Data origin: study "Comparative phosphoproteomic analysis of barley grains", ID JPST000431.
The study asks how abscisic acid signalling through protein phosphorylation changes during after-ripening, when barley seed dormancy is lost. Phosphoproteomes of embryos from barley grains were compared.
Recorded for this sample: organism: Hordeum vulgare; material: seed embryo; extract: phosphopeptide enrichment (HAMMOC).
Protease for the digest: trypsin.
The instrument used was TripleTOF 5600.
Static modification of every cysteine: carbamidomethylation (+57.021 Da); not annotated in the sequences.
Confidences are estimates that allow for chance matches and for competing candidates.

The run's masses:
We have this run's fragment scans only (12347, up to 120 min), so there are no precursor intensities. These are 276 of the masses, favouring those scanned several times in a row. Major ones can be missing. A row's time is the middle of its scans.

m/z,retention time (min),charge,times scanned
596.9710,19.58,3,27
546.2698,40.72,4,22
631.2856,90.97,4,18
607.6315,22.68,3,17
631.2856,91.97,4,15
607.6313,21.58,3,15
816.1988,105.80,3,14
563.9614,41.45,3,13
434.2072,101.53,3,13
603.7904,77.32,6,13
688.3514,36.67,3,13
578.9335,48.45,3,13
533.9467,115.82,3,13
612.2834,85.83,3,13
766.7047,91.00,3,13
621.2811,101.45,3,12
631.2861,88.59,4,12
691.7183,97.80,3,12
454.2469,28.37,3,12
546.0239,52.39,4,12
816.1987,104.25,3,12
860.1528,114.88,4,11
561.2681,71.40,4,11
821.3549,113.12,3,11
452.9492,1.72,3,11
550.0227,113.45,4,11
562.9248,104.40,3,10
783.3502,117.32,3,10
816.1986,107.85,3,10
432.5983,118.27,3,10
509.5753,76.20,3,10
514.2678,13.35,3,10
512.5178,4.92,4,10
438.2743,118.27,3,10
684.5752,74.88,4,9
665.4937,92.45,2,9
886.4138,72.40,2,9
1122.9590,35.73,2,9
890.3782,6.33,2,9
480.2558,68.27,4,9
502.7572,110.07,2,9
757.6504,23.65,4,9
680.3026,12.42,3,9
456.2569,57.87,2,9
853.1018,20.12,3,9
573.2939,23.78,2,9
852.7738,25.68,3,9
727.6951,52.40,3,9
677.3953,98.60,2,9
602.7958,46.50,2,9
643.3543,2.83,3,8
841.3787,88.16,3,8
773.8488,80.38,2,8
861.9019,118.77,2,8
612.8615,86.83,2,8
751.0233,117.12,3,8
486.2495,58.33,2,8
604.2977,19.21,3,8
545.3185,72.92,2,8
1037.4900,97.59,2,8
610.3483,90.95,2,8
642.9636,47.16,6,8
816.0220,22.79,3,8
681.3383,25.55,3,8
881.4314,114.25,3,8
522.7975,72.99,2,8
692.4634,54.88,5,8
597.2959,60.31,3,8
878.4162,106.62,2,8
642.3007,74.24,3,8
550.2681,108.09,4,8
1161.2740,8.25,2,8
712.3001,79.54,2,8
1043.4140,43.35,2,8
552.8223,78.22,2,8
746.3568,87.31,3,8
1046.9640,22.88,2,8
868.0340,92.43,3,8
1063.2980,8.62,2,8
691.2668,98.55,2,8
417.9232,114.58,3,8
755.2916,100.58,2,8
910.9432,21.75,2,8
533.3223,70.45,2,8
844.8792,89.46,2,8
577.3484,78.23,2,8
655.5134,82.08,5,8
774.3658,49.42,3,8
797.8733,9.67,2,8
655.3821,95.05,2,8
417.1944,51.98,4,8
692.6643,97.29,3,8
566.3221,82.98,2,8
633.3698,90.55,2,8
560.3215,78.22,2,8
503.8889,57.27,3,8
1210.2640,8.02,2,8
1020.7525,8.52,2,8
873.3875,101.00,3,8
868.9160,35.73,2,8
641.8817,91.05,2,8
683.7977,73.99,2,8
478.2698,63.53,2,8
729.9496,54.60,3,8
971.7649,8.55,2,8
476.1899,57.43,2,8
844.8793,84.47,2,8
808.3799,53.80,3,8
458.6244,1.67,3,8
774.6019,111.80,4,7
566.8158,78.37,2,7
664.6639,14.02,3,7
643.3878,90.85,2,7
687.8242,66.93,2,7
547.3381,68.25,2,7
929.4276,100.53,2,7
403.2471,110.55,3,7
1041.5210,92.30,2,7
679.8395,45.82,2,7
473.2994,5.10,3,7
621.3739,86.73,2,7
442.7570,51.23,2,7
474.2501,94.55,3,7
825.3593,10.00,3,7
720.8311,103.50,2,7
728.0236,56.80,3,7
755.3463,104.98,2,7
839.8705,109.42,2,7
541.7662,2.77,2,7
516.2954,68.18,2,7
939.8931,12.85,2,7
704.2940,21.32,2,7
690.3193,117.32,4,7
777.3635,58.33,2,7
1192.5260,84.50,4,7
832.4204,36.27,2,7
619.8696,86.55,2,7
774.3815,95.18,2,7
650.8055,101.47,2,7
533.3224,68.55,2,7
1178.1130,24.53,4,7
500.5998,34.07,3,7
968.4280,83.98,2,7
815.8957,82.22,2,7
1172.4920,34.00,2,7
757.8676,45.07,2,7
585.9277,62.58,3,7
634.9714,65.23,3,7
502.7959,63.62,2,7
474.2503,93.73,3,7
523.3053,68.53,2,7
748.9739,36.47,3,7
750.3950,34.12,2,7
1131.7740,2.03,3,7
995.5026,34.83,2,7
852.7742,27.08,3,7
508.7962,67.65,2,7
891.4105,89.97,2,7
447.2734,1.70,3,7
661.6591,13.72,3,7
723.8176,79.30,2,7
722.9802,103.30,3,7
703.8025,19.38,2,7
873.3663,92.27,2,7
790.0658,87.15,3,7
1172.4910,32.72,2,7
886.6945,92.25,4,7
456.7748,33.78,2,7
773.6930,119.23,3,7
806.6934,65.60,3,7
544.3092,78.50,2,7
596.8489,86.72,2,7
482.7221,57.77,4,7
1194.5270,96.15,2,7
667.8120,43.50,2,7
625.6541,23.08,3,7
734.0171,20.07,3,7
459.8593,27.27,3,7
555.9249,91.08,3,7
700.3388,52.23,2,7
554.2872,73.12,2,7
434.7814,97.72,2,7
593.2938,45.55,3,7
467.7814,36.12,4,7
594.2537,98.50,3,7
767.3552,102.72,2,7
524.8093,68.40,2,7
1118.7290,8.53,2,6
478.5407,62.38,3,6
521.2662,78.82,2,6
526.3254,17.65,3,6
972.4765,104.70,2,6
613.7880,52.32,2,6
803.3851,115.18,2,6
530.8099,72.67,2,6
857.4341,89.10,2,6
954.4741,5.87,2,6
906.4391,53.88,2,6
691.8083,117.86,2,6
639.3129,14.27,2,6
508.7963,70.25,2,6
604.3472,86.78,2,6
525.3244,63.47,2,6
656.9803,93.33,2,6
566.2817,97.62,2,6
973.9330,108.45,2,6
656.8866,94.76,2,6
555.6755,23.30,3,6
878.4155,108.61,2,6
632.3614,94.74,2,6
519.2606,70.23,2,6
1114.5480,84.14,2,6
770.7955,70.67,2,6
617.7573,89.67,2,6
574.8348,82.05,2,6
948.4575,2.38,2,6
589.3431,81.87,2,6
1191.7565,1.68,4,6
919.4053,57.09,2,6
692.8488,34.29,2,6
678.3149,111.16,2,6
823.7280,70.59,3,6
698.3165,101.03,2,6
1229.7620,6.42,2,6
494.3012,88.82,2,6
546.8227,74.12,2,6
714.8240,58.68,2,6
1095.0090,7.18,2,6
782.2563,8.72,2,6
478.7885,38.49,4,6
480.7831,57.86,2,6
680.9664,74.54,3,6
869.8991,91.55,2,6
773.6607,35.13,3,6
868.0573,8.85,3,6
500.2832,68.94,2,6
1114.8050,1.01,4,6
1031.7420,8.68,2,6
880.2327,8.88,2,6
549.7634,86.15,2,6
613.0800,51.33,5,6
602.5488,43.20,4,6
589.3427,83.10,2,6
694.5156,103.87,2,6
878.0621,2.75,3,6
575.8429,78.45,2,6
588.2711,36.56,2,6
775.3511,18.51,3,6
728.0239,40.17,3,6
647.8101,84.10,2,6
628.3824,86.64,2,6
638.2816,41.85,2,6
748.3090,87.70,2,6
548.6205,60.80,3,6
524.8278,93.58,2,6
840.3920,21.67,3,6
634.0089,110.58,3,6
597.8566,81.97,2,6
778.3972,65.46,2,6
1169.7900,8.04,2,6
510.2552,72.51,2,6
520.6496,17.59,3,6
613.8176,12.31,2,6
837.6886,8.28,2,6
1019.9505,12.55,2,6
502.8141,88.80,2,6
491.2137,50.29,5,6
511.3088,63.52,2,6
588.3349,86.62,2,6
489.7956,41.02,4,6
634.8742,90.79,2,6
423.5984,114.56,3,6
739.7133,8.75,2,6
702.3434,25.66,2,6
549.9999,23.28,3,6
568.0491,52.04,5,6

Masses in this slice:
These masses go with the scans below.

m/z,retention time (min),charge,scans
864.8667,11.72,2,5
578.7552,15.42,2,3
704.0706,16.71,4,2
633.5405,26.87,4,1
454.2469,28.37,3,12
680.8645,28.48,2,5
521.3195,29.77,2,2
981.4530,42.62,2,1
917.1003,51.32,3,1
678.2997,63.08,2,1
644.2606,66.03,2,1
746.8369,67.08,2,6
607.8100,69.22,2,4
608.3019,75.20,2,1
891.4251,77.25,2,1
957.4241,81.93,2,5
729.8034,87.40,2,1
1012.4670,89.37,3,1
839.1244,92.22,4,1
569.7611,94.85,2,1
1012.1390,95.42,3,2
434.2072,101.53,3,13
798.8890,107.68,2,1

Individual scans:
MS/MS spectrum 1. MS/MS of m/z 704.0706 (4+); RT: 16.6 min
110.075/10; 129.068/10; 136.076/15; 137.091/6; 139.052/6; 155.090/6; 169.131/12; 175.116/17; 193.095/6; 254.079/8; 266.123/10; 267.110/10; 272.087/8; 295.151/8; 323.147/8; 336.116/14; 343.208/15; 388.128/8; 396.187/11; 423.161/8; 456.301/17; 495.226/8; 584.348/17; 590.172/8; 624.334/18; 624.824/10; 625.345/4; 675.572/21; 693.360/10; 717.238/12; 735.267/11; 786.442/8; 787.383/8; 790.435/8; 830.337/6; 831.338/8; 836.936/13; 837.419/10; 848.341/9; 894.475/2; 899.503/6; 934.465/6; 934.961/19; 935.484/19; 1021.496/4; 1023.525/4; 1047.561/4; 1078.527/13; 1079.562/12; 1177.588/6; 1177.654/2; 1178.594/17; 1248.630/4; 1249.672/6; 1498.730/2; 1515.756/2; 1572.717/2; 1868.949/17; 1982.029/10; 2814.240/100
Interpretation: AGSS[Phospho]DDGYLPVTGAGHAVGEGGGHQLPAR, 0.45 / AGS[Phospho]SDDGYLPVTGAGHAVGEGGGHQLPAR, 0.40
Too few site-determining ions to place the modification firmly.
Identified fragments for the leading candidate:
| m/z | ion |
|---|---|
| 584.348 | y(5) |
| 175.116 | y(1) |
| 456.301 | y(4) |
| 136.076 | imm Y |
| 343.208 | y(3) |
| 336.116 | DGY internal |
| 1078.527 | y(11) |
| 735.267 | b(8)-H3PO4 |
| 129.068 | b(2) |
| 266.123 | AGH internal |
| 693.360 | y(14) 2+ |
| 624.824 | y(13) 2+ |
| 848.341 | b(9)-H3PO4 |
| 934.465 | y(20) 2+ |
| 1177.588 | y(12) |
| 1021.496 | y(10) |
| 1248.630 | y(13) |

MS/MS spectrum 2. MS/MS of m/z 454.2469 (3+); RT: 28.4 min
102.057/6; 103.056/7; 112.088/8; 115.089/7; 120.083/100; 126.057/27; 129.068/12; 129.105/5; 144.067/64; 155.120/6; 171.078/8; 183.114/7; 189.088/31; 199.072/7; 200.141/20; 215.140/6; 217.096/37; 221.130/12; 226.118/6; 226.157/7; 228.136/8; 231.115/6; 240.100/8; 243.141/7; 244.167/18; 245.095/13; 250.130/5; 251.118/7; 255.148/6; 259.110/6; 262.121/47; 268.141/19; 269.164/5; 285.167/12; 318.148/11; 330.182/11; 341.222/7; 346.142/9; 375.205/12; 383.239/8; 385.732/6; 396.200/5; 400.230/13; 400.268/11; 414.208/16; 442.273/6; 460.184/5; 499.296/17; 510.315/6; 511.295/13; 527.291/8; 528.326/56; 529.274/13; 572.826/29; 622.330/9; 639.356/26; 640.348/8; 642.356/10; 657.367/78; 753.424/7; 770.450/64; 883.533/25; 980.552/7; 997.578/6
Interpretation: DTFNLLEQRPK, 0.99
Identified fragments:
| m/z | ion |
|---|---|
| 120.083 | imm F |
| 657.367 | y(5) |
| 770.450 | y(6) |
| 528.326 | y(4) |
| 262.121 | FN internal |
| 189.088 | a(2) |
| 572.826 | y(9) 2+ |
| 639.356 | y(5)-H2O |
| 883.533 | y(7) |
| 200.141 | NL-CO internal |
| 244.167 | y(2) |
| 499.296 | y(8) 2+ |
| 414.208 | EQR internal |
| 511.295 | y(4)-NH3 |
| 375.205 | FNL internal |
| 285.167 | QR internal |
| 400.268 | y(3) |
| 346.142 | b(3)-H2O |
| 112.088 | imm R-NH3 |
| 228.136 | NL internal |
| 640.348 | y(5)-NH3 |
| 383.239 | y(3)-NH3 |
| 527.291 | LEQR internal |
| 753.424 | y(6)-NH3 |
| 226.157 | y(2)-H2O |
| 980.552 | y(8)-NH3 |
| 199.072 | b(2)-H2O |
| 510.315 | y(4)-H2O |
| 385.732 | y(6) 2+ |
| 442.273 | y(7) 2+ |
| 997.578 | y(8) |
| 396.200 | EQR-H2O internal |
| 460.184 | b(4)-H2O |

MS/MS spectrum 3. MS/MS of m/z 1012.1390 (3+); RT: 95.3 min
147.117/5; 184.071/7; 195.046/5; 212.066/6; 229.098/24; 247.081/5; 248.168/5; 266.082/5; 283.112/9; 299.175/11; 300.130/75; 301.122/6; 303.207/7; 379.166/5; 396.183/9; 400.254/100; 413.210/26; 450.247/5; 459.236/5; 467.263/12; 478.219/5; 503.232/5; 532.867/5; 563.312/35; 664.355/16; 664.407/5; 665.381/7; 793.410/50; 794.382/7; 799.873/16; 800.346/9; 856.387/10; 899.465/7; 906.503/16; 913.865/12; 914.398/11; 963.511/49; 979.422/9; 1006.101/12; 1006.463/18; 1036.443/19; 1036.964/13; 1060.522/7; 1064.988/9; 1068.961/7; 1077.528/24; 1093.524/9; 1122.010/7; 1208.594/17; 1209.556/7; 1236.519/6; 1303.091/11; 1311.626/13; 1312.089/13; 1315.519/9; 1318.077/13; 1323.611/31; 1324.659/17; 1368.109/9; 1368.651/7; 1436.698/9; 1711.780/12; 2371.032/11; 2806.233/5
Interpretation: NNAIVCNIGHFDNEIDMNGLETYPGVK, 0.99
Identified fragments:
| m/z | ion |
|---|---|
| 400.254 | y(4) |
| 300.130 | b(3) |
| 793.410 | y(7) |
| 963.511 | y(9) |
| 563.312 | y(5) |
| 1323.611 | y(12) |
| 413.210 | b(4) |
| 1036.443 | b(18) 2+ |
| 1006.463 | precursor-NH3 3+ |
| 1208.594 | y(11) |
| 906.503 | y(8) |
| 664.355 | y(6) |
| 1318.077 | b(23) 2+ |
| 1311.626 | y(23) 2+ |
| 1711.780 | b(15) |
| 1303.091 | y(23)-NH3 2+ |
| 2371.032 | b(21) |
| 856.387 | b(15) 2+ |
| 396.183 | b(4)-NH3 |
| 979.422 | b(17) 2+ |
| 1093.524 | b(10) |
| 1436.698 | y(13) |
| 303.207 | y(3) |
| 1060.522 | y(10)-NH3 |
| 212.066 | b(2)-NH3 |

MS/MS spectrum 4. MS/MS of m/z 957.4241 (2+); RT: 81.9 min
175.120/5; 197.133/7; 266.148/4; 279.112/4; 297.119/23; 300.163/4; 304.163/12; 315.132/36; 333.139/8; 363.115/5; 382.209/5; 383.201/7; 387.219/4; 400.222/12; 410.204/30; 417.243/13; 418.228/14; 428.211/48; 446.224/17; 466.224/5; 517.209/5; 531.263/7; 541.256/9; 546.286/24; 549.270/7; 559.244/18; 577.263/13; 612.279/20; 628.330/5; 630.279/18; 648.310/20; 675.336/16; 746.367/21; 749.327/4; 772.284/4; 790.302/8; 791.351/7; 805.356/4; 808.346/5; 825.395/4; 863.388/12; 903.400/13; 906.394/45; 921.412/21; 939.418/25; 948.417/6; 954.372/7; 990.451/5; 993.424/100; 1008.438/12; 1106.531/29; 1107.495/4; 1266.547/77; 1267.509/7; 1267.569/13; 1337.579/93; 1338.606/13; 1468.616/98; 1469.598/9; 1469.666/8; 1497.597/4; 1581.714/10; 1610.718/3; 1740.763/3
Interpretation: SGSTIMACISCAEELER, 0.99
Identified fragments:
| m/z | ion |
|---|---|
| 993.424 | y(8) |
| 1468.616 | y(12) |
| 1337.579 | y(11) |
| 1266.547 | y(10) |
| 428.211 | b(5)-H2O |
| 906.394 | y(7) |
| 315.132 | b(4)-H2O |
| 1106.531 | y(9) |
| 546.286 | y(4) |
| 746.367 | y(6) |
| 921.412 | b(9) |
| 648.310 | b(7) |
| 630.279 | b(7)-H2O |
| 559.244 | b(6)-H2O |
| 446.224 | b(5) |
| 675.336 | y(5) |
| 418.228 | a(5) |
| 577.263 | b(6) |
| 903.400 | b(9)-H2O |
| 417.243 | y(3) |
| 400.222 | y(3)-NH3 |
| 304.163 | y(2) |
| 1008.438 | b(10) |
| 1581.714 | y(13) |
| 1469.598 | a(14) |
| 333.139 | b(4) |
| 549.270 | a(6) |
| 791.351 | y(13) 2+ |
| 948.417 | precursor-H2O 2+ |
| 175.120 | y(1) |
| 808.346 | b(8) |
| 990.451 | b(10)-H2O |
| 363.115 | MAC internal |
| 1497.597 | b(14) |
| 1610.718 | b(15) |

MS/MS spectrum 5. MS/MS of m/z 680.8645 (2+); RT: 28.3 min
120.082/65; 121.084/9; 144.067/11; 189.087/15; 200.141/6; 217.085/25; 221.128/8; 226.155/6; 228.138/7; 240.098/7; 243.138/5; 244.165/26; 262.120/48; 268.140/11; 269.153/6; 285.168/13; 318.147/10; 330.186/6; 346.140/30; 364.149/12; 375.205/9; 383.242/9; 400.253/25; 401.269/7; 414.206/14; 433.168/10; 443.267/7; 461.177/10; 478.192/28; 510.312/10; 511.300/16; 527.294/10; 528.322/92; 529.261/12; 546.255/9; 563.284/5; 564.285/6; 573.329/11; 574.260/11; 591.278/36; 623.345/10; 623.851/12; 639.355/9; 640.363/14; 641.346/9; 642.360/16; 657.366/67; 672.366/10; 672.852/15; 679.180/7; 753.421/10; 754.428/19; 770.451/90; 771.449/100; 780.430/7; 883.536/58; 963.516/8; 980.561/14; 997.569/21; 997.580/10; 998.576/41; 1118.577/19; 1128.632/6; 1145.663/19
The same neutral mass as scan 2, in a different charge state and at about the same time. Shared peaks include scan 2's y(2), y(4), y(5), y(6), y(7) and y(8).
Interpretation: DTFNLLEQRPK, 0.99
Identified fragments:
| m/z | ion |
|---|---|
| 528.322 | y(4) |
| 770.451 | y(6) |
| 657.366 | y(5) |
| 120.082 | imm F |
| 883.536 | y(7) |
| 262.120 | FN internal |
| 591.278 | b(5) |
| 346.140 | b(3)-H2O |
| 478.192 | b(4) |
| 244.165 | y(2) |
| 217.085 | b(2) |
| 511.300 | y(4)-NH3 |
| 189.087 | a(2) |
| 980.561 | y(8)-NH3 |
| 414.206 | EQR internal |
| 285.168 | QR internal |
| 623.851 | y(10) 2+ isotope |
| 364.149 | b(3) |
| 527.294 | LEQR internal |
| 623.345 | y(10) 2+ |
| 510.312 | y(4)-H2O |
| 997.580 | y(8) |
| 753.421 | y(6)-NH3 |
| 121.084 | imm F isotope |
| 383.242 | y(3)-NH3 |
| 639.355 | y(5)-H2O |
| 375.205 | FNL internal |
| 226.155 | y(2)-H2O |
| 563.284 | a(5) |

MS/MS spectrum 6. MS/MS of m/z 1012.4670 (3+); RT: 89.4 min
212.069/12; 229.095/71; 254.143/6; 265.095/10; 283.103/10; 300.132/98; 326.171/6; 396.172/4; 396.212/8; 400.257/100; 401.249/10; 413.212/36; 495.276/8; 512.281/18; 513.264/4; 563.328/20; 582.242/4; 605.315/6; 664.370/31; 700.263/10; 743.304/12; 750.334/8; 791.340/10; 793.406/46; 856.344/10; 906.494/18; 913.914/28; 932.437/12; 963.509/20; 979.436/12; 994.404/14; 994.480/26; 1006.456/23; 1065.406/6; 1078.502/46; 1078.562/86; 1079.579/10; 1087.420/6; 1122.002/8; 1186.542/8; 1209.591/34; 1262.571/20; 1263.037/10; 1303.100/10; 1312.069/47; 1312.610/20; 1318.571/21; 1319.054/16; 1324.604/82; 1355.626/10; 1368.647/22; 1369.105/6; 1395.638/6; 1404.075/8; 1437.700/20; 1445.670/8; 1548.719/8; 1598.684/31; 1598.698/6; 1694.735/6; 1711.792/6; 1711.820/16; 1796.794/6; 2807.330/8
Compared with scan 3, this peptide measures about 0.98 Da heavier. Shared peaks include that scan's b(4), b(15), b(17) 2+, y(4), y(6), y(7), y(8) and y(9). Moved by the same mass, divided by the ion's charge: that scan's b(23) 2+ to 1318.571, y(11) to 1209.591, y(12) to 1324.604, y(13) to 1437.700.
Interpretation: NNAIVCNIGHFDNEIDMN[Deamidated]GLETYPGVK, 0.99
Identified fragments:
| m/z | ion |
|---|---|
| 400.257 | y(4) |
| 300.132 | b(3) |
| 1078.562 | y(10) |
| 1324.604 | y(12) |
| 229.095 | b(2) |
| 1312.069 | y(23) 2+ |
| 793.406 | y(7) |
| 413.212 | b(4) |
| 1209.591 | y(11) |
| 664.370 | y(6) |
| 913.914 | b(16) 2+ |
| 1006.456 | precursor-H2O 3+ |
| 1368.647 | y(24) 2+ |
| 1318.571 | b(23) 2+ |
| 1262.571 | y(22) 2+ |
| 1437.700 | y(13) |
| 963.509 | y(9) |
| 563.328 | y(5) |
| 512.281 | b(5) |
| 906.494 | y(8) |
| 979.436 | b(17) 2+ |
| 212.069 | b(2)-NH3 |
| 283.103 | b(3)-NH3 |
| 791.340 | b(14)-NH3 2+ |
| 1303.100 | y(23)-H2O 2+ |
| 1355.626 | b(12) |
| 1122.002 | b(20) 2+ |
| 1548.719 | y(14)-H2O |
| 2807.330 | y(25) |
| 1598.698 | b(14) |
| 1395.638 | y(25)-NH3 2+ |
| 1694.735 | b(15)-NH3 |
| 1711.792 | b(15) |

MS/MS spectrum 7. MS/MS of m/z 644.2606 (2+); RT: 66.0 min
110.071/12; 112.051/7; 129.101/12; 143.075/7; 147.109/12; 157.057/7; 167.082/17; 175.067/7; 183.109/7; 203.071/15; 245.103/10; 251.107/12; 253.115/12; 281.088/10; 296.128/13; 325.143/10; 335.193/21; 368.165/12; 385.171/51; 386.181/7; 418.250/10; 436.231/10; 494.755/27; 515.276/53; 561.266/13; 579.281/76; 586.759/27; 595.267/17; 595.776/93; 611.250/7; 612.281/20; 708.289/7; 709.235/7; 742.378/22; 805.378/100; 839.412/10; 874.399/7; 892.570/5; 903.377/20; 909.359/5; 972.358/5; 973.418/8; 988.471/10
Interpretation: SDLS[Phospho]PEPM[Oxidation]STK, 0.90
Identified fragments:
| m/z | ion |
|---|---|
| 805.378 | y(7) |
| 579.281 | y(5) |
| 385.171 | b(4)-H3PO4 |
| 335.193 | y(3) |
| 595.267 | precursor-H3PO4 2+ |
| 561.266 | y(5)-H2O |
| 129.101 | y(1)-H2O |
| 709.235 | b(6) |
| 874.399 | y(8)-H3PO4 |
| 972.358 | y(8) |

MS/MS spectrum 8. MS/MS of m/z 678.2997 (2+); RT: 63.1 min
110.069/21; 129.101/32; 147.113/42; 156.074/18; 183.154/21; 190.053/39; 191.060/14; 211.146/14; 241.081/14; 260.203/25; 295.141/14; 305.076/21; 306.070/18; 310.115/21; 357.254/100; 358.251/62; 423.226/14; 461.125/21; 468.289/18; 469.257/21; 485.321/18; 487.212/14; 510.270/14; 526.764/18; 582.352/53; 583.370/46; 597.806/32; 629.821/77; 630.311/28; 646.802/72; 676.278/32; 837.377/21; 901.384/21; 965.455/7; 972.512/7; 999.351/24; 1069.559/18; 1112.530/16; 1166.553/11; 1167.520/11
Interpretation: [Acetyl]-M[Oxidation]DSSKS[Phospho]PQPLK, 0.65 / [Acetyl]-M[Oxidation]DSS[Phospho]KSPQPLK, 0.25 / [Acetyl]-M[Oxidation]DS[Phospho]SKSPQPLK, 0.05
Too few site-determining ions to place the modification firmly.
Identified fragments for the leading candidate:
| m/z | ion |
|---|---|
| 357.254 | y(3) |
| 582.352 | y(5) |
| 147.113 | y(1) |
| 190.053 | b(1) |
| 129.101 | y(1)-H2O |
| 999.351 | b(8) |
| 305.076 | b(2) |
| 461.125 | b(4)-H2O |
| 901.384 | b(8)-H3PO4 |
| 468.289 | y(4)-NH3 |
| 241.081 | b(2)-CH4SO |
| 1166.553 | y(10) |

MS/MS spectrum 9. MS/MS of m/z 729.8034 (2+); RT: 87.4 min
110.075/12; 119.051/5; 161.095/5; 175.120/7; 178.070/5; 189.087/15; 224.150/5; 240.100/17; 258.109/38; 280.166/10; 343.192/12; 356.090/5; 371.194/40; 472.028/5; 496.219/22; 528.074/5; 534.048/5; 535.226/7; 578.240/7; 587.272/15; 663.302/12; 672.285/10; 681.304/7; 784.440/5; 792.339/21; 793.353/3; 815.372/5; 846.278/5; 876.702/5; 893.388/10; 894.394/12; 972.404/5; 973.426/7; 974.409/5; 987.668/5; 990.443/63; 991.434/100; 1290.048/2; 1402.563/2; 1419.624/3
Interpretation: TSS[Phospho]LPTETEEER, 0.90
Identified fragments:
| m/z | ion |
|---|---|
| 990.443 | y(8) |
| 371.194 | b(4)-H3PO4 |
| 258.109 | b(3)-H3PO4 |
| 792.339 | y(6) |
| 189.087 | b(2) |
| 663.302 | y(5) |
| 893.388 | y(7) |
| 175.120 | y(1) |
| 973.426 | y(8)-NH3 |
| 161.095 | a(2) |
| 356.090 | b(3) |

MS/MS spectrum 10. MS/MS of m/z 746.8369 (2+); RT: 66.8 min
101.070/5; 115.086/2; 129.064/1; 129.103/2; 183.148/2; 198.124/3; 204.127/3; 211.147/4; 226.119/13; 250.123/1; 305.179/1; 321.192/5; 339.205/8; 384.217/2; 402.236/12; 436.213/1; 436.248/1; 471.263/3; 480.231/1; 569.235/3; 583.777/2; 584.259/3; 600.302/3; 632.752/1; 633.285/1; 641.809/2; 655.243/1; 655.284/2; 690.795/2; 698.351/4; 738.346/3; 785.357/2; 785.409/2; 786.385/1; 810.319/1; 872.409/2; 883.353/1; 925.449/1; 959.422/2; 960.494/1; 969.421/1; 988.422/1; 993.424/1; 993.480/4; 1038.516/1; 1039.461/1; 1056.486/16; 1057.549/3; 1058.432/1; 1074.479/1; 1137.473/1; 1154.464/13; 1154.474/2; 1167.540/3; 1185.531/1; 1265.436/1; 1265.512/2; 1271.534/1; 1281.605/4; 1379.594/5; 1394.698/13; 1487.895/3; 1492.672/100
Interpretation: IPQPSSGQES[Phospho]PTGK, 0.99
Identified fragments:
| m/z | ion |
|---|---|
| 1492.672 | precursor |
| 1056.486 | y(11)-H3PO4 |
| 402.236 | y(4) |
| 339.205 | b(3) |
| 1379.594 | y(13) |
| 321.192 | b(3)-H2O |
| 101.070 | imm Q |
| 211.147 | b(2) |
| 993.480 | b(10)-H3PO4 |
| 1281.605 | y(13)-H3PO4 |
| 471.263 | y(5)-H3PO4 |
| 569.235 | y(5) |
| 600.302 | y(6)-H3PO4 |
| 1265.512 | y(12)-NH3 |
| 183.148 | a(2) |
| 384.217 | y(4)-H2O |
| 872.409 | y(9)-H3PO4 |
| 1154.474 | y(11) |
| 129.103 | y(1)-H2O |
| 632.752 | y(12)-H2O 2+ |
| 305.179 | y(3) |
| 480.231 | y(10)-H3PO4 2+ |
| 883.353 | y(8) |
| 436.248 | b(4) |
| 1271.534 | b(12)-H2O |

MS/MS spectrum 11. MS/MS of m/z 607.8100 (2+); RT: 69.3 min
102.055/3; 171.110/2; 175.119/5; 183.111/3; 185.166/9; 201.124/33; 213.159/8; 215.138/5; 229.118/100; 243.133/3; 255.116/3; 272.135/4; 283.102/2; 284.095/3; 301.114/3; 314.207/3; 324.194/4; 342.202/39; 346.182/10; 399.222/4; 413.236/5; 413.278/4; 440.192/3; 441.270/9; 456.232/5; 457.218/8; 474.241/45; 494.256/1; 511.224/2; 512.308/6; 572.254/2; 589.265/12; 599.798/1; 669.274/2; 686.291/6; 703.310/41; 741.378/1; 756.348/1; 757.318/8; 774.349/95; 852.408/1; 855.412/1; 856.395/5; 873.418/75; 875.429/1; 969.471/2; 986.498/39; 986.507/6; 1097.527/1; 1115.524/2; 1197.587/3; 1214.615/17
Interpretation: VEIVANDQGNR, 0.99
Identified fragments:
| m/z | ion |
|---|---|
| 229.118 | b(2) |
| 774.349 | y(7) |
| 873.418 | y(8) |
| 474.241 | y(4) |
| 703.310 | y(6) |
| 342.202 | b(3) |
| 986.498 | y(9) |
| 201.124 | a(2) |
| 1214.615 | precursor |
| 589.265 | y(5) |
| 346.182 | y(3) |
| 441.270 | b(4) |
| 185.166 | IV-CO internal |
| 757.318 | y(7)-NH3 |
| 213.159 | IV internal |
| 457.218 | y(4)-NH3 |
| 512.308 | b(5) |
| 686.291 | y(6)-NH3 |
| 413.236 | EIVA internal |
| 175.119 | y(1) |
| 215.138 | EI-CO internal |
| 456.232 | y(4)-H2O |
| 856.395 | y(8)-NH3 |
| 272.135 | y(2)-NH3 |
| 413.278 | a(4) |
| 324.194 | b(3)-H2O |
| 301.114 | AND internal |
| 314.207 | a(3) |
| 243.133 | EI internal |
| 102.055 | imm E |
| 969.471 | y(9)-NH3 |
| 855.412 | y(8)-H2O |
| 1097.527 | y(10)-H2O |
| 741.378 | b(7) |
| 852.408 | b(8)-NH3 |

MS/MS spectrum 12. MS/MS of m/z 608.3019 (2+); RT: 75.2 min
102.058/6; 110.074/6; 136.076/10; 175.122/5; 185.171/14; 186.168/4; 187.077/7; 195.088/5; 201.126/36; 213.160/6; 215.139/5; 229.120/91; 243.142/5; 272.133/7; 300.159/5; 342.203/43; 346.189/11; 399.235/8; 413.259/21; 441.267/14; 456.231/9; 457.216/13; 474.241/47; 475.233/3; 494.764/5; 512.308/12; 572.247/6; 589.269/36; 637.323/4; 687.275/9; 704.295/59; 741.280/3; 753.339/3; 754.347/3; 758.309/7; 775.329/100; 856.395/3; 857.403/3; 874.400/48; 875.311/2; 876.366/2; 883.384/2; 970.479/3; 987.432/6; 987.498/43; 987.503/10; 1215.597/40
Relative to scan 11, the neutral mass is about 0.98 Da heavier. Recurring here: that scan's b(2), b(3), b(4), b(5), y(1), y(3), y(4) and y(5). Moved by the same mass: scan 11's y(6) to 704.295, y(7) to 775.329, y(8) to 874.400, y(9) to 987.498.
Interpretation: VEIVAN[Deamidated]DQGNR, 0.99
Identified fragments:
| m/z | ion |
|---|---|
| 775.329 | y(7) |
| 229.120 | b(2) |
| 704.295 | y(6) |
| 874.400 | y(8) |
| 474.241 | y(4) |
| 342.203 | b(3) |
| 987.498 | y(9) |
| 1215.597 | precursor |
| 201.126 | a(2) |
| 589.269 | y(5) |
| 441.267 | b(4) |
| 457.216 | y(4)-NH3 |
| 512.308 | b(5) |
| 346.189 | y(3) |
| 456.231 | y(4)-H2O |
| 687.275 | y(6)-NH3 |
| 272.133 | y(2)-NH3 |
| 758.309 | y(7)-NH3 |
| 572.247 | y(5)-NH3 |
| 213.160 | IV internal |
| 175.122 | y(1) |
| 856.395 | y(8)-H2O |

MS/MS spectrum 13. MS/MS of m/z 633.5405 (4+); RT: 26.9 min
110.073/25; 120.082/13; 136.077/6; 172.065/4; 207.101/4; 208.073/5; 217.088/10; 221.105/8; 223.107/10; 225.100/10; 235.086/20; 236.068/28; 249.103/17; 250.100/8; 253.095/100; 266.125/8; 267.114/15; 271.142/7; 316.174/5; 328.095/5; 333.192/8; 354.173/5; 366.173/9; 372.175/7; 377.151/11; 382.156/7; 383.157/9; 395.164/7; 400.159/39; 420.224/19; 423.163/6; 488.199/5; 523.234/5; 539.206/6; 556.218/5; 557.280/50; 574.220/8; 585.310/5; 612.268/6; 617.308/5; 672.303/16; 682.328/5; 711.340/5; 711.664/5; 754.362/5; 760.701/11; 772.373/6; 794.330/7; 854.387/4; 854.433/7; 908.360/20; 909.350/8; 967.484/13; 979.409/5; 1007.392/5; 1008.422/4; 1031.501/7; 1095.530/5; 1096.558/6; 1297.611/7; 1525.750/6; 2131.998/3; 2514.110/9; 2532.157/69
Interpretation: DHFSSYGNVVEHQIM[Oxidation]VDHSTGR, 0.90
Identified fragments:
| m/z | ion |
|---|---|
| 253.095 | b(2) |
| 557.280 | y(5) |
| 400.159 | b(3) |
| 110.073 | imm H |
| 908.360 | b(8) |
| 235.086 | b(2)-H2O |
| 420.224 | y(4) |
| 672.303 | y(6) |
| 120.082 | imm F |
| 225.100 | a(2) |
| 266.125 | HQ internal |
| 333.192 | y(3) |
| 574.220 | b(5) |
| 372.175 | a(3) |
| 382.156 | b(3)-H2O |
| 271.142 | GNV internal |
| 794.330 | b(7) |
| 1031.501 | y(9) |
| 136.077 | imm Y |
| 682.328 | y(18) 3+ |
| 556.218 | b(5)-H2O |
| 711.340 | y(19) 3+ |
| 754.362 | y(7)-NH3 |
| 2131.998 | y(19) |

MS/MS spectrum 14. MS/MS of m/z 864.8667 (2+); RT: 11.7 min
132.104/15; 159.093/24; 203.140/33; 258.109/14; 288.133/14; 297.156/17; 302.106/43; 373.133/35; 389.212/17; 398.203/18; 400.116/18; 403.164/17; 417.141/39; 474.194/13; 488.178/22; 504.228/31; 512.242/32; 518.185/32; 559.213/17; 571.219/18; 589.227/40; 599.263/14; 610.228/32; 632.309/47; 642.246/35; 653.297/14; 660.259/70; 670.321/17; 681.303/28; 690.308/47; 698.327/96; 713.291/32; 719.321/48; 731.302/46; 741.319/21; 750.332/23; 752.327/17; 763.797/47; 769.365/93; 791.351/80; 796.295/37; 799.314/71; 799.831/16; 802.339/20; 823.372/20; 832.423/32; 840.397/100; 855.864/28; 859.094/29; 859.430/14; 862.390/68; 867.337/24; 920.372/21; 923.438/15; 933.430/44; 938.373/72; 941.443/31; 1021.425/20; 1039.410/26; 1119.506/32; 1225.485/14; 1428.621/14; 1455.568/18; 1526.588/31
Interpretation: VGS[Phospho]ATNWAATWDDAAI, 0.65 / VGSAT[Phospho]NWAATWDDAAI, 0.30
Too few site-determining ions to place the modification firmly.
Identified fragments for the leading candidate:
| m/z | ion |
|---|---|
| 840.397 | b(9)-H3PO4 |
| 698.327 | b(7)-H3PO4 |
| 769.365 | b(8)-H3PO4 |
| 791.351 | y(7) |
| 938.373 | b(9) |
| 862.390 | y(8) |
| 690.308 | y(6) |
| 933.430 | y(9) |
| 417.141 | WDD internal |
| 796.295 | b(7) |
| 373.133 | DDAA internal |
| 203.140 | y(2) |
| 1119.506 | y(10) |
| 512.242 | b(6)-H3PO4 |
| 518.185 | TWDD internal |
| 610.228 | b(6) |
| 504.228 | y(5) |
| 1526.588 | b(14) |
| 941.443 | b(10)-H3PO4 |
| 855.864 | precursor-H2O 2+ |
| 1039.410 | b(10) |
| 159.093 | imm W |
| 867.337 | b(8) |
| 488.178 | WDDA internal |
| 920.372 | b(9)-H2O |
| 1021.425 | b(10)-H2O |
| 1455.568 | b(13) |
| 398.203 | b(5)-H3PO4 |
| 297.156 | b(4)-H3PO4 |
| 132.104 | y(1) |
| 288.133 | TW internal |
| 258.109 | DAA internal |
| 1428.621 | b(14)-H3PO4 |
| 1225.485 | b(11) |
| 474.194 | ATWD internal |

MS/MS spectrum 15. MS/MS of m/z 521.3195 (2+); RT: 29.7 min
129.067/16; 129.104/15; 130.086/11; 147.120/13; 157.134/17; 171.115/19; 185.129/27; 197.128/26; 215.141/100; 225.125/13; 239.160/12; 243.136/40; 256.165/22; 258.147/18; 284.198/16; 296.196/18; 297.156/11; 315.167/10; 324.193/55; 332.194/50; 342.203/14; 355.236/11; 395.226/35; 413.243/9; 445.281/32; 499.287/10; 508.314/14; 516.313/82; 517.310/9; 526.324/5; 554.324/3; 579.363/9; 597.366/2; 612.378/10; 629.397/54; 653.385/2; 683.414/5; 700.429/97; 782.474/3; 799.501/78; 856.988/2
Interpretation: EIVALALGQK, 0.99
Identified fragments:
| m/z | ion |
|---|---|
| 215.141 | a(2) |
| 700.429 | y(7) |
| 516.313 | y(5) |
| 799.501 | y(8) |
| 324.193 | b(3)-H2O |
| 629.397 | y(6) |
| 332.194 | y(3) |
| 243.136 | b(2) |
| 395.226 | b(4)-H2O |
| 445.281 | y(4) |
| 185.129 | AL internal |
| 256.165 | ALA internal |
| 171.115 | VA internal |
| 258.147 | y(2)-NH3 |
| 157.134 | AL-CO internal |
| 284.198 | IVA internal |
| 508.314 | b(5)-H2O |
| 342.203 | b(3) |
| 225.125 | b(2)-H2O |
| 355.236 | VALA internal |
| 130.086 | y(1)-NH3 |
| 315.167 | y(3)-NH3 |
| 612.378 | y(6)-NH3 |
| 499.287 | y(5)-NH3 |
| 413.243 | b(4) |
| 683.414 | y(7)-NH3 |
| 526.324 | b(5) |
| 782.474 | y(8)-NH3 |
| 597.366 | b(6) |

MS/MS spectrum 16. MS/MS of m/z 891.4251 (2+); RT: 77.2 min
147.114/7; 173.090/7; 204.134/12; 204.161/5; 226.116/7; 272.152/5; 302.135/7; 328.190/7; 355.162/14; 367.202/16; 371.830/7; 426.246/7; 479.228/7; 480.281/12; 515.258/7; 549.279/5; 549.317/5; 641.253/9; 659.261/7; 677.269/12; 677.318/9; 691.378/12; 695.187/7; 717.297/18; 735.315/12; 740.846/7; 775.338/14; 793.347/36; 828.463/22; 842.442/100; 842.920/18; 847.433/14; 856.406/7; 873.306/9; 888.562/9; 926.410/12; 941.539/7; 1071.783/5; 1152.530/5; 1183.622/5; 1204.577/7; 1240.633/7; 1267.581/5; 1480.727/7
Interpretation: TAEAAADLLHAAS[Phospho]LYGK, 0.99
Identified fragments:
| m/z | ion |
|---|---|
| 842.442 | precursor-H3PO4 2+ |
| 367.202 | y(3) |
| 355.162 | b(4)-H2O |
| 691.378 | y(7)-H3PO4 |
| 204.134 | y(2) |
| 480.281 | y(4) |
| 926.410 | y(8) |
| 302.135 | b(3) |
| 147.114 | y(1) |
| 173.090 | b(2) |
| 941.539 | y(9)-H3PO4 |
| 1204.577 | b(13)-H3PO4 |
| 1480.727 | y(14) |

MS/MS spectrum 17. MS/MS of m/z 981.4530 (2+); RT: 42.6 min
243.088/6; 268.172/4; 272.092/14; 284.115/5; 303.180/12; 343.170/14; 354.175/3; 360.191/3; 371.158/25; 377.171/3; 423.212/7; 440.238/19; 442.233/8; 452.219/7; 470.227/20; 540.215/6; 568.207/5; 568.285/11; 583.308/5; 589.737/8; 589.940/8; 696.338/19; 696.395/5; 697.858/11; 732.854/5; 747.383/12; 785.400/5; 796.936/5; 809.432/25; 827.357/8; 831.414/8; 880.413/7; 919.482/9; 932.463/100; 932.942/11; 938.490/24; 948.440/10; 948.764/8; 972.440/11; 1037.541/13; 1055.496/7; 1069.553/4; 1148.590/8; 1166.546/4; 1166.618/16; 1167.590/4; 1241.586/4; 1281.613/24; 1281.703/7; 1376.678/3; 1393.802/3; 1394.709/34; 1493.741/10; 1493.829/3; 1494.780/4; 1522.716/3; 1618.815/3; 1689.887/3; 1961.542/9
Interpretation: SDS[Phospho]VVIDEVELQQHQR, 0.90 / S[Phospho]DSVVIDEVELQQHQR, 0.10
Too few site-determining ions to place the modification firmly.
Identified fragments for the leading candidate:
| m/z | ion |
|---|---|
| 932.463 | precursor-H3PO4 2+ |
| 1394.709 | y(11) |
| 371.158 | b(4)-H3PO4 |
| 809.432 | y(6) |
| 1281.613 | y(10) |
| 938.490 | y(7) |
| 470.227 | b(5)-H3PO4 |
| 440.238 | y(3) |
| 272.092 | b(3)-H3PO4 |
| 1037.541 | y(8) |
| 303.180 | y(2) |
| 747.383 | y(12) 2+ |
| 568.285 | y(4) |
| 697.858 | y(11) 2+ |
| 972.440 | precursor-H2O 2+ |
| 1493.741 | y(12) |
| 1148.590 | y(9)-H2O |
| 880.413 | y(14) 2+ |
| 423.212 | y(3)-NH3 |
| 1055.496 | b(10)-H3PO4 |
| 568.207 | b(5) |
| 583.308 | b(6)-H3PO4 |
| 796.936 | y(13) 2+ |
| 1376.678 | y(11)-H2O |

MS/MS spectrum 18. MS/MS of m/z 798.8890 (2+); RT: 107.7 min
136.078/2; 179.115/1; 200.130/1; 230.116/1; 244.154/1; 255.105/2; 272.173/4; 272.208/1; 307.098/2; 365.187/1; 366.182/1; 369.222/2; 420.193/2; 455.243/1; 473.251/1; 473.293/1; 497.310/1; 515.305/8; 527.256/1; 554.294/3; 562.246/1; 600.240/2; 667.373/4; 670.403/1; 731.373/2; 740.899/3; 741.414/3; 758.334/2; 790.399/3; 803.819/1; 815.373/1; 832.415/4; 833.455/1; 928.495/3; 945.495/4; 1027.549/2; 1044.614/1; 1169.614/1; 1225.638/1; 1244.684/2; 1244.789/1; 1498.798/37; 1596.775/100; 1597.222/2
Interpretation: ANS[Phospho]SLVLTTDSRPR, 0.85
Identified fragments:
| m/z | ion |
|---|---|
| 515.305 | y(4) |
| 945.495 | y(8) |
| 272.173 | y(2) |
| 667.373 | b(7)-H3PO4 |
| 832.415 | y(7) |
| 554.294 | b(6)-H3PO4 |
| 928.495 | y(8)-NH3 |
| 1244.684 | y(11) |
| 255.105 | b(3)-H3PO4 |
| 731.373 | y(6) |
| 1027.549 | y(9)-NH3 |
| 473.251 | y(8) 2+ |

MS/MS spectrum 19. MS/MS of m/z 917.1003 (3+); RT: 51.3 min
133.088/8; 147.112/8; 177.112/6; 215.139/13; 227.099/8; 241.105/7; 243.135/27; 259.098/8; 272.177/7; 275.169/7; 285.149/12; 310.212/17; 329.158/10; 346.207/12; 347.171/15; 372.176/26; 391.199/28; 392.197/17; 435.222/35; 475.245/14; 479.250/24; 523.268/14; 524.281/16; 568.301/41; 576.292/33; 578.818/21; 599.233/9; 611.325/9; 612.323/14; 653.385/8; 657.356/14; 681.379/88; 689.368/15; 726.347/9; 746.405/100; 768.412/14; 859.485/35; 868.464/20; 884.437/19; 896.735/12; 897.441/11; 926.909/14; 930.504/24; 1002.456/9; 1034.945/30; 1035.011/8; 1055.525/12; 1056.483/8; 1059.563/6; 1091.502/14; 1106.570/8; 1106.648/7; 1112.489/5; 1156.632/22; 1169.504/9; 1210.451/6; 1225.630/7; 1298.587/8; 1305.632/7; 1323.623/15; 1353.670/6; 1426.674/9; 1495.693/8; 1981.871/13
Interpretation: IEEPVISESANEQS[Phospho]PEAIGLTEAQK, 0.99
Identified fragments:
| m/z | ion |
|---|---|
| 746.405 | y(7) |
| 681.379 | b(6) |
| 568.301 | b(5) |
| 859.485 | y(8) |
| 576.292 | y(5) |
| 1034.945 | y(19) 2+ |
| 243.135 | b(2) |
| 372.176 | b(3) |
| 1156.632 | y(11) |
| 578.818 | y(11) 2+ |
| 884.437 | precursor-H3PO4 3+ |
| 310.212 | PVI internal |
| 1323.623 | y(12) |
| 475.245 | y(4) |
| 1091.502 | y(20) 2+ |
| 768.412 | b(7) |
| 926.909 | y(17) 2+ |
| 215.139 | a(2) |
| 1981.871 | y(18) |
| 346.207 | y(3) |
| 1055.525 | b(10) |
| 897.441 | b(8) |
| 726.347 | y(13) 2+ |
| 1426.674 | b(13) |
| 1495.693 | b(14)-H3PO4 |
| 1298.587 | b(12) |
| 147.112 | y(1) |
| 653.385 | a(6) |
| 1225.630 | y(12)-H3PO4 |
| 1305.632 | y(12)-H2O |
| 275.169 | y(2) |
| 1059.563 | y(10) |

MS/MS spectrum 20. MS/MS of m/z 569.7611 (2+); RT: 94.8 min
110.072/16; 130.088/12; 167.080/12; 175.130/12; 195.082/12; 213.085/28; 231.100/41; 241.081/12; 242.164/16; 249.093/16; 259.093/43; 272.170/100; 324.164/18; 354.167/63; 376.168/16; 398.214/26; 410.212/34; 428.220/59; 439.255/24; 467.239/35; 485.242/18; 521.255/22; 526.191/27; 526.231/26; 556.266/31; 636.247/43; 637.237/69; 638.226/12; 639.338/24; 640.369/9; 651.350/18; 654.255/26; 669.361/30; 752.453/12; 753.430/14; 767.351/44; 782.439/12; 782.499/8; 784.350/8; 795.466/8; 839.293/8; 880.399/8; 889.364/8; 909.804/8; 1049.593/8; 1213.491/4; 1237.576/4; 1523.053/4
Interpretation: EELLQSS[Phospho]PR, 0.98
Identified fragments:
| m/z | ion |
|---|---|
| 272.170 | y(2) |
| 637.237 | y(5)-NH3 |
| 354.167 | b(3)-H2O |
| 428.220 | y(4)-H3PO4 |
| 767.351 | y(6) |
| 259.093 | b(2) |
| 636.247 | y(5)-H2O |
| 231.100 | a(2) |
| 669.361 | y(6)-H3PO4 |
| 654.255 | y(5) |
| 782.439 | y(7)-H3PO4 |
| 241.081 | b(2)-H2O |

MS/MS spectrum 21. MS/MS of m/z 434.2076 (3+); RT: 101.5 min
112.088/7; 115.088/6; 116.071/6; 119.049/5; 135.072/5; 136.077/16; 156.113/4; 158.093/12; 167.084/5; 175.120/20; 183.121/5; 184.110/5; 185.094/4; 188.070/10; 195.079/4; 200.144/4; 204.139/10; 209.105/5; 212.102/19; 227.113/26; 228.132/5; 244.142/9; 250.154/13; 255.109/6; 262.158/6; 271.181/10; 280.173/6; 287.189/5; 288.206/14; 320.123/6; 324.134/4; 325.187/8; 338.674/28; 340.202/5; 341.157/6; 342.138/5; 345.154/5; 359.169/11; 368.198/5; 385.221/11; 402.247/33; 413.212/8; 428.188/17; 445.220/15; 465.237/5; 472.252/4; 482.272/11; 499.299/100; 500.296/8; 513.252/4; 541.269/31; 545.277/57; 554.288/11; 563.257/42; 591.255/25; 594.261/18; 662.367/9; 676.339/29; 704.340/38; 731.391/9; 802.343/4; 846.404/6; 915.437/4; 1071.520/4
Interpretation: ISRDS[Phospho]YPNLR, 0.98
Identified fragments:
| m/z | ion |
|---|---|
| 499.299 | y(4) |
| 545.277 | y(9)-H3PO4 2+ |
| 704.340 | b(6)-H3PO4 |
| 402.247 | y(3) |
| 541.269 | b(5)-H3PO4 |
| 175.120 | y(1) |
| 212.102 | PN internal |
| 594.261 | y(9) 2+ |
| 136.077 | imm Y |
| 288.206 | y(2) |
| 250.154 | y(4) 2+ |
| 158.093 | y(1)-NH3 |
| 359.169 | SRD internal |
| 385.221 | y(3)-NH3 |
| 482.272 | y(4)-NH3 |
| 271.181 | y(2)-NH3 |
| 244.142 | SR internal |
| 662.367 | y(5) |
| 731.391 | y(6)-H3PO4 |
| 325.187 | PNL internal |
| 112.088 | imm R-NH3 |
| 846.404 | y(7)-H3PO4 |
| 341.157 | SRD-H2O internal |
| 320.123 | b(5) 2+ |
| 184.110 | PN-CO internal |
| 340.202 | b(3)-NH3 |
| 915.437 | b(8)-H3PO4 |
| 472.252 | b(4) |

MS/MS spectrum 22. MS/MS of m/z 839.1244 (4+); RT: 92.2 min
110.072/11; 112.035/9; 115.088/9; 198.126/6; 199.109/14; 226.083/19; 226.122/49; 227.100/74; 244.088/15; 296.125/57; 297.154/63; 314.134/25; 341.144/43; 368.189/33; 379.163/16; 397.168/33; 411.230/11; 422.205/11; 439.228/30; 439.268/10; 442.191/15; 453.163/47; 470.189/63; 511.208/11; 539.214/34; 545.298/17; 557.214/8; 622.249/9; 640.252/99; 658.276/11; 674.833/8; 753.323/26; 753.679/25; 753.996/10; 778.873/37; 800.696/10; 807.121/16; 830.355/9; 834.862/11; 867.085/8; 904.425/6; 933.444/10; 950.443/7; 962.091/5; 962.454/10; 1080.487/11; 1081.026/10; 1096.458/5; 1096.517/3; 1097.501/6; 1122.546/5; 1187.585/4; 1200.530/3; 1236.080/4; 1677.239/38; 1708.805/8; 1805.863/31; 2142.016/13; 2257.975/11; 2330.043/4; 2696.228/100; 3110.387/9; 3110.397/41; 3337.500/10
Interpretation: [Acetyl]-SNPESTPQAAAPSTS[Phospho]PPSHAGHTHTHTPLCR, 0.65 / [Acetyl]-SNPESTPQAAAPS[Phospho]TSPPSHAGHTHTHTPLCR, 0.15 / [Acetyl]-SNPESTPQAAAPST[Phospho]SPPSHAGHTHTHTPLCR, 0.05
Too few site-determining ions to place the modification firmly.
Identified fragments for the leading candidate:
| m/z | ion |
|---|---|
| 2696.228 | y(25) |
| 640.252 | b(6)-H2O |
| 227.100 | PE internal |
| 470.189 | b(4) |
| 297.154 | PQA internal |
| 296.125 | PES-H2O internal |
| 453.163 | b(4)-NH3 |
| 341.144 | b(3) |
| 1677.239 | precursor 2+ |
| 539.214 | b(5)-H2O |
| 368.189 | PQAA internal |
| 1805.863 | y(16) |
| 439.228 | PQAAA internal |
| 753.323 | y(20) 3+ |
| 314.134 | PES internal |
| 226.083 | b(2)-H2O |
| 244.088 | b(2) |
| 442.191 | a(4) |
| 199.109 | TP internal |
| 2257.975 | y(20) |
| 110.072 | imm H |
| 834.862 | precursor-NH3 4+ |
| 658.276 | b(6) |
| 800.696 | y(22) 3+ |
| 3110.387 | y(29) |
| 557.214 | b(5) |
| 1708.805 | y(15) |
| 1122.546 | y(9) |
| 962.091 | y(27) 3+ |
| 1200.530 | y(22) 2+ |

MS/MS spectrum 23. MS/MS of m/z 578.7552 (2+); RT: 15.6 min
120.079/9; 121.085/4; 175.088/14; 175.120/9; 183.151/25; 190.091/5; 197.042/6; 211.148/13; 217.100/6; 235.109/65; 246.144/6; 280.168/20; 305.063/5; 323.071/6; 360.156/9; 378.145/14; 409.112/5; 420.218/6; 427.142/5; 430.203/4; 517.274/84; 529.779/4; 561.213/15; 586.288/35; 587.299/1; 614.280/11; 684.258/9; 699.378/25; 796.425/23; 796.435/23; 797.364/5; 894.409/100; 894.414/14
Interpretation: DFPIS[Phospho]PSSAR, 0.99
Identified fragments:
| m/z | ion |
|---|---|
| 894.409 | y(8) |
| 517.274 | y(5) |
| 235.109 | a(2) |
| 586.288 | y(6)-H3PO4 |
| 699.378 | y(7)-H3PO4 |
| 796.435 | y(8)-H3PO4 |
| 378.145 | PIS[Phospho] internal |
| 684.258 | y(6) |
| 175.120 | y(1) |
| 120.079 | imm F |
| 360.156 | b(3) |
| 420.218 | y(4) |
| 797.364 | y(7) |

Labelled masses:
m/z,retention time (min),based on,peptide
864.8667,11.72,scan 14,VGS[Phospho]ATNWAATWDDAAI (site uncertain)
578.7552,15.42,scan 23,DFPIS[Phospho]PSSAR
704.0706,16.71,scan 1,AGSS[Phospho]DDGYLPVTGAGHAVGEGGGHQLPAR (site uncertain)
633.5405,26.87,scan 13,DHFSSYGNVVEHQIM[Oxidation]VDHSTGR
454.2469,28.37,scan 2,DTFNLLEQRPK
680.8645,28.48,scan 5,DTFNLLEQRPK
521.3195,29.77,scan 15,EIVALALGQK
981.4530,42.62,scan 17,SDS[Phospho]VVIDEVELQQHQR (site uncertain)
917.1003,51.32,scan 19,IEEPVISESANEQS[Phospho]PEAIGLTEAQK
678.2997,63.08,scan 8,[Acetyl]-M[Oxidation]DSSKS[Phospho]PQPLK (site uncertain)
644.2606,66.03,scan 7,SDLS[Phospho]PEPM[Oxidation]STK
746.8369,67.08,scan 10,IPQPSSGQES[Phospho]PTGK
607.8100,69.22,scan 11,VEIVANDQGNR
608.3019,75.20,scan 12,VEIVAN[Deamidated]DQGNR
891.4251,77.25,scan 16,TAEAAADLLHAAS[Phospho]LYGK
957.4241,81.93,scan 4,SGSTIMACISCAEELER
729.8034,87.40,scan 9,TSS[Phospho]LPTETEEER
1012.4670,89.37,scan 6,NNAIVCNIGHFDNEIDMN[Deamidated]GLETYPGVK
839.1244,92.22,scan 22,[Acetyl]-SNPESTPQAAAPSTS[Phospho]PPSHAGHTHTHTPLCR (site uncertain)
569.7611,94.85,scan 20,EELLQSS[Phospho]PR
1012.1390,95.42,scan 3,NNAIVCNIGHFDNEIDMNGLETYPGVK
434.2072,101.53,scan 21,ISRDS[Phospho]YPNLR
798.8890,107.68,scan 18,ANS[Phospho]SLVLTTDSRPR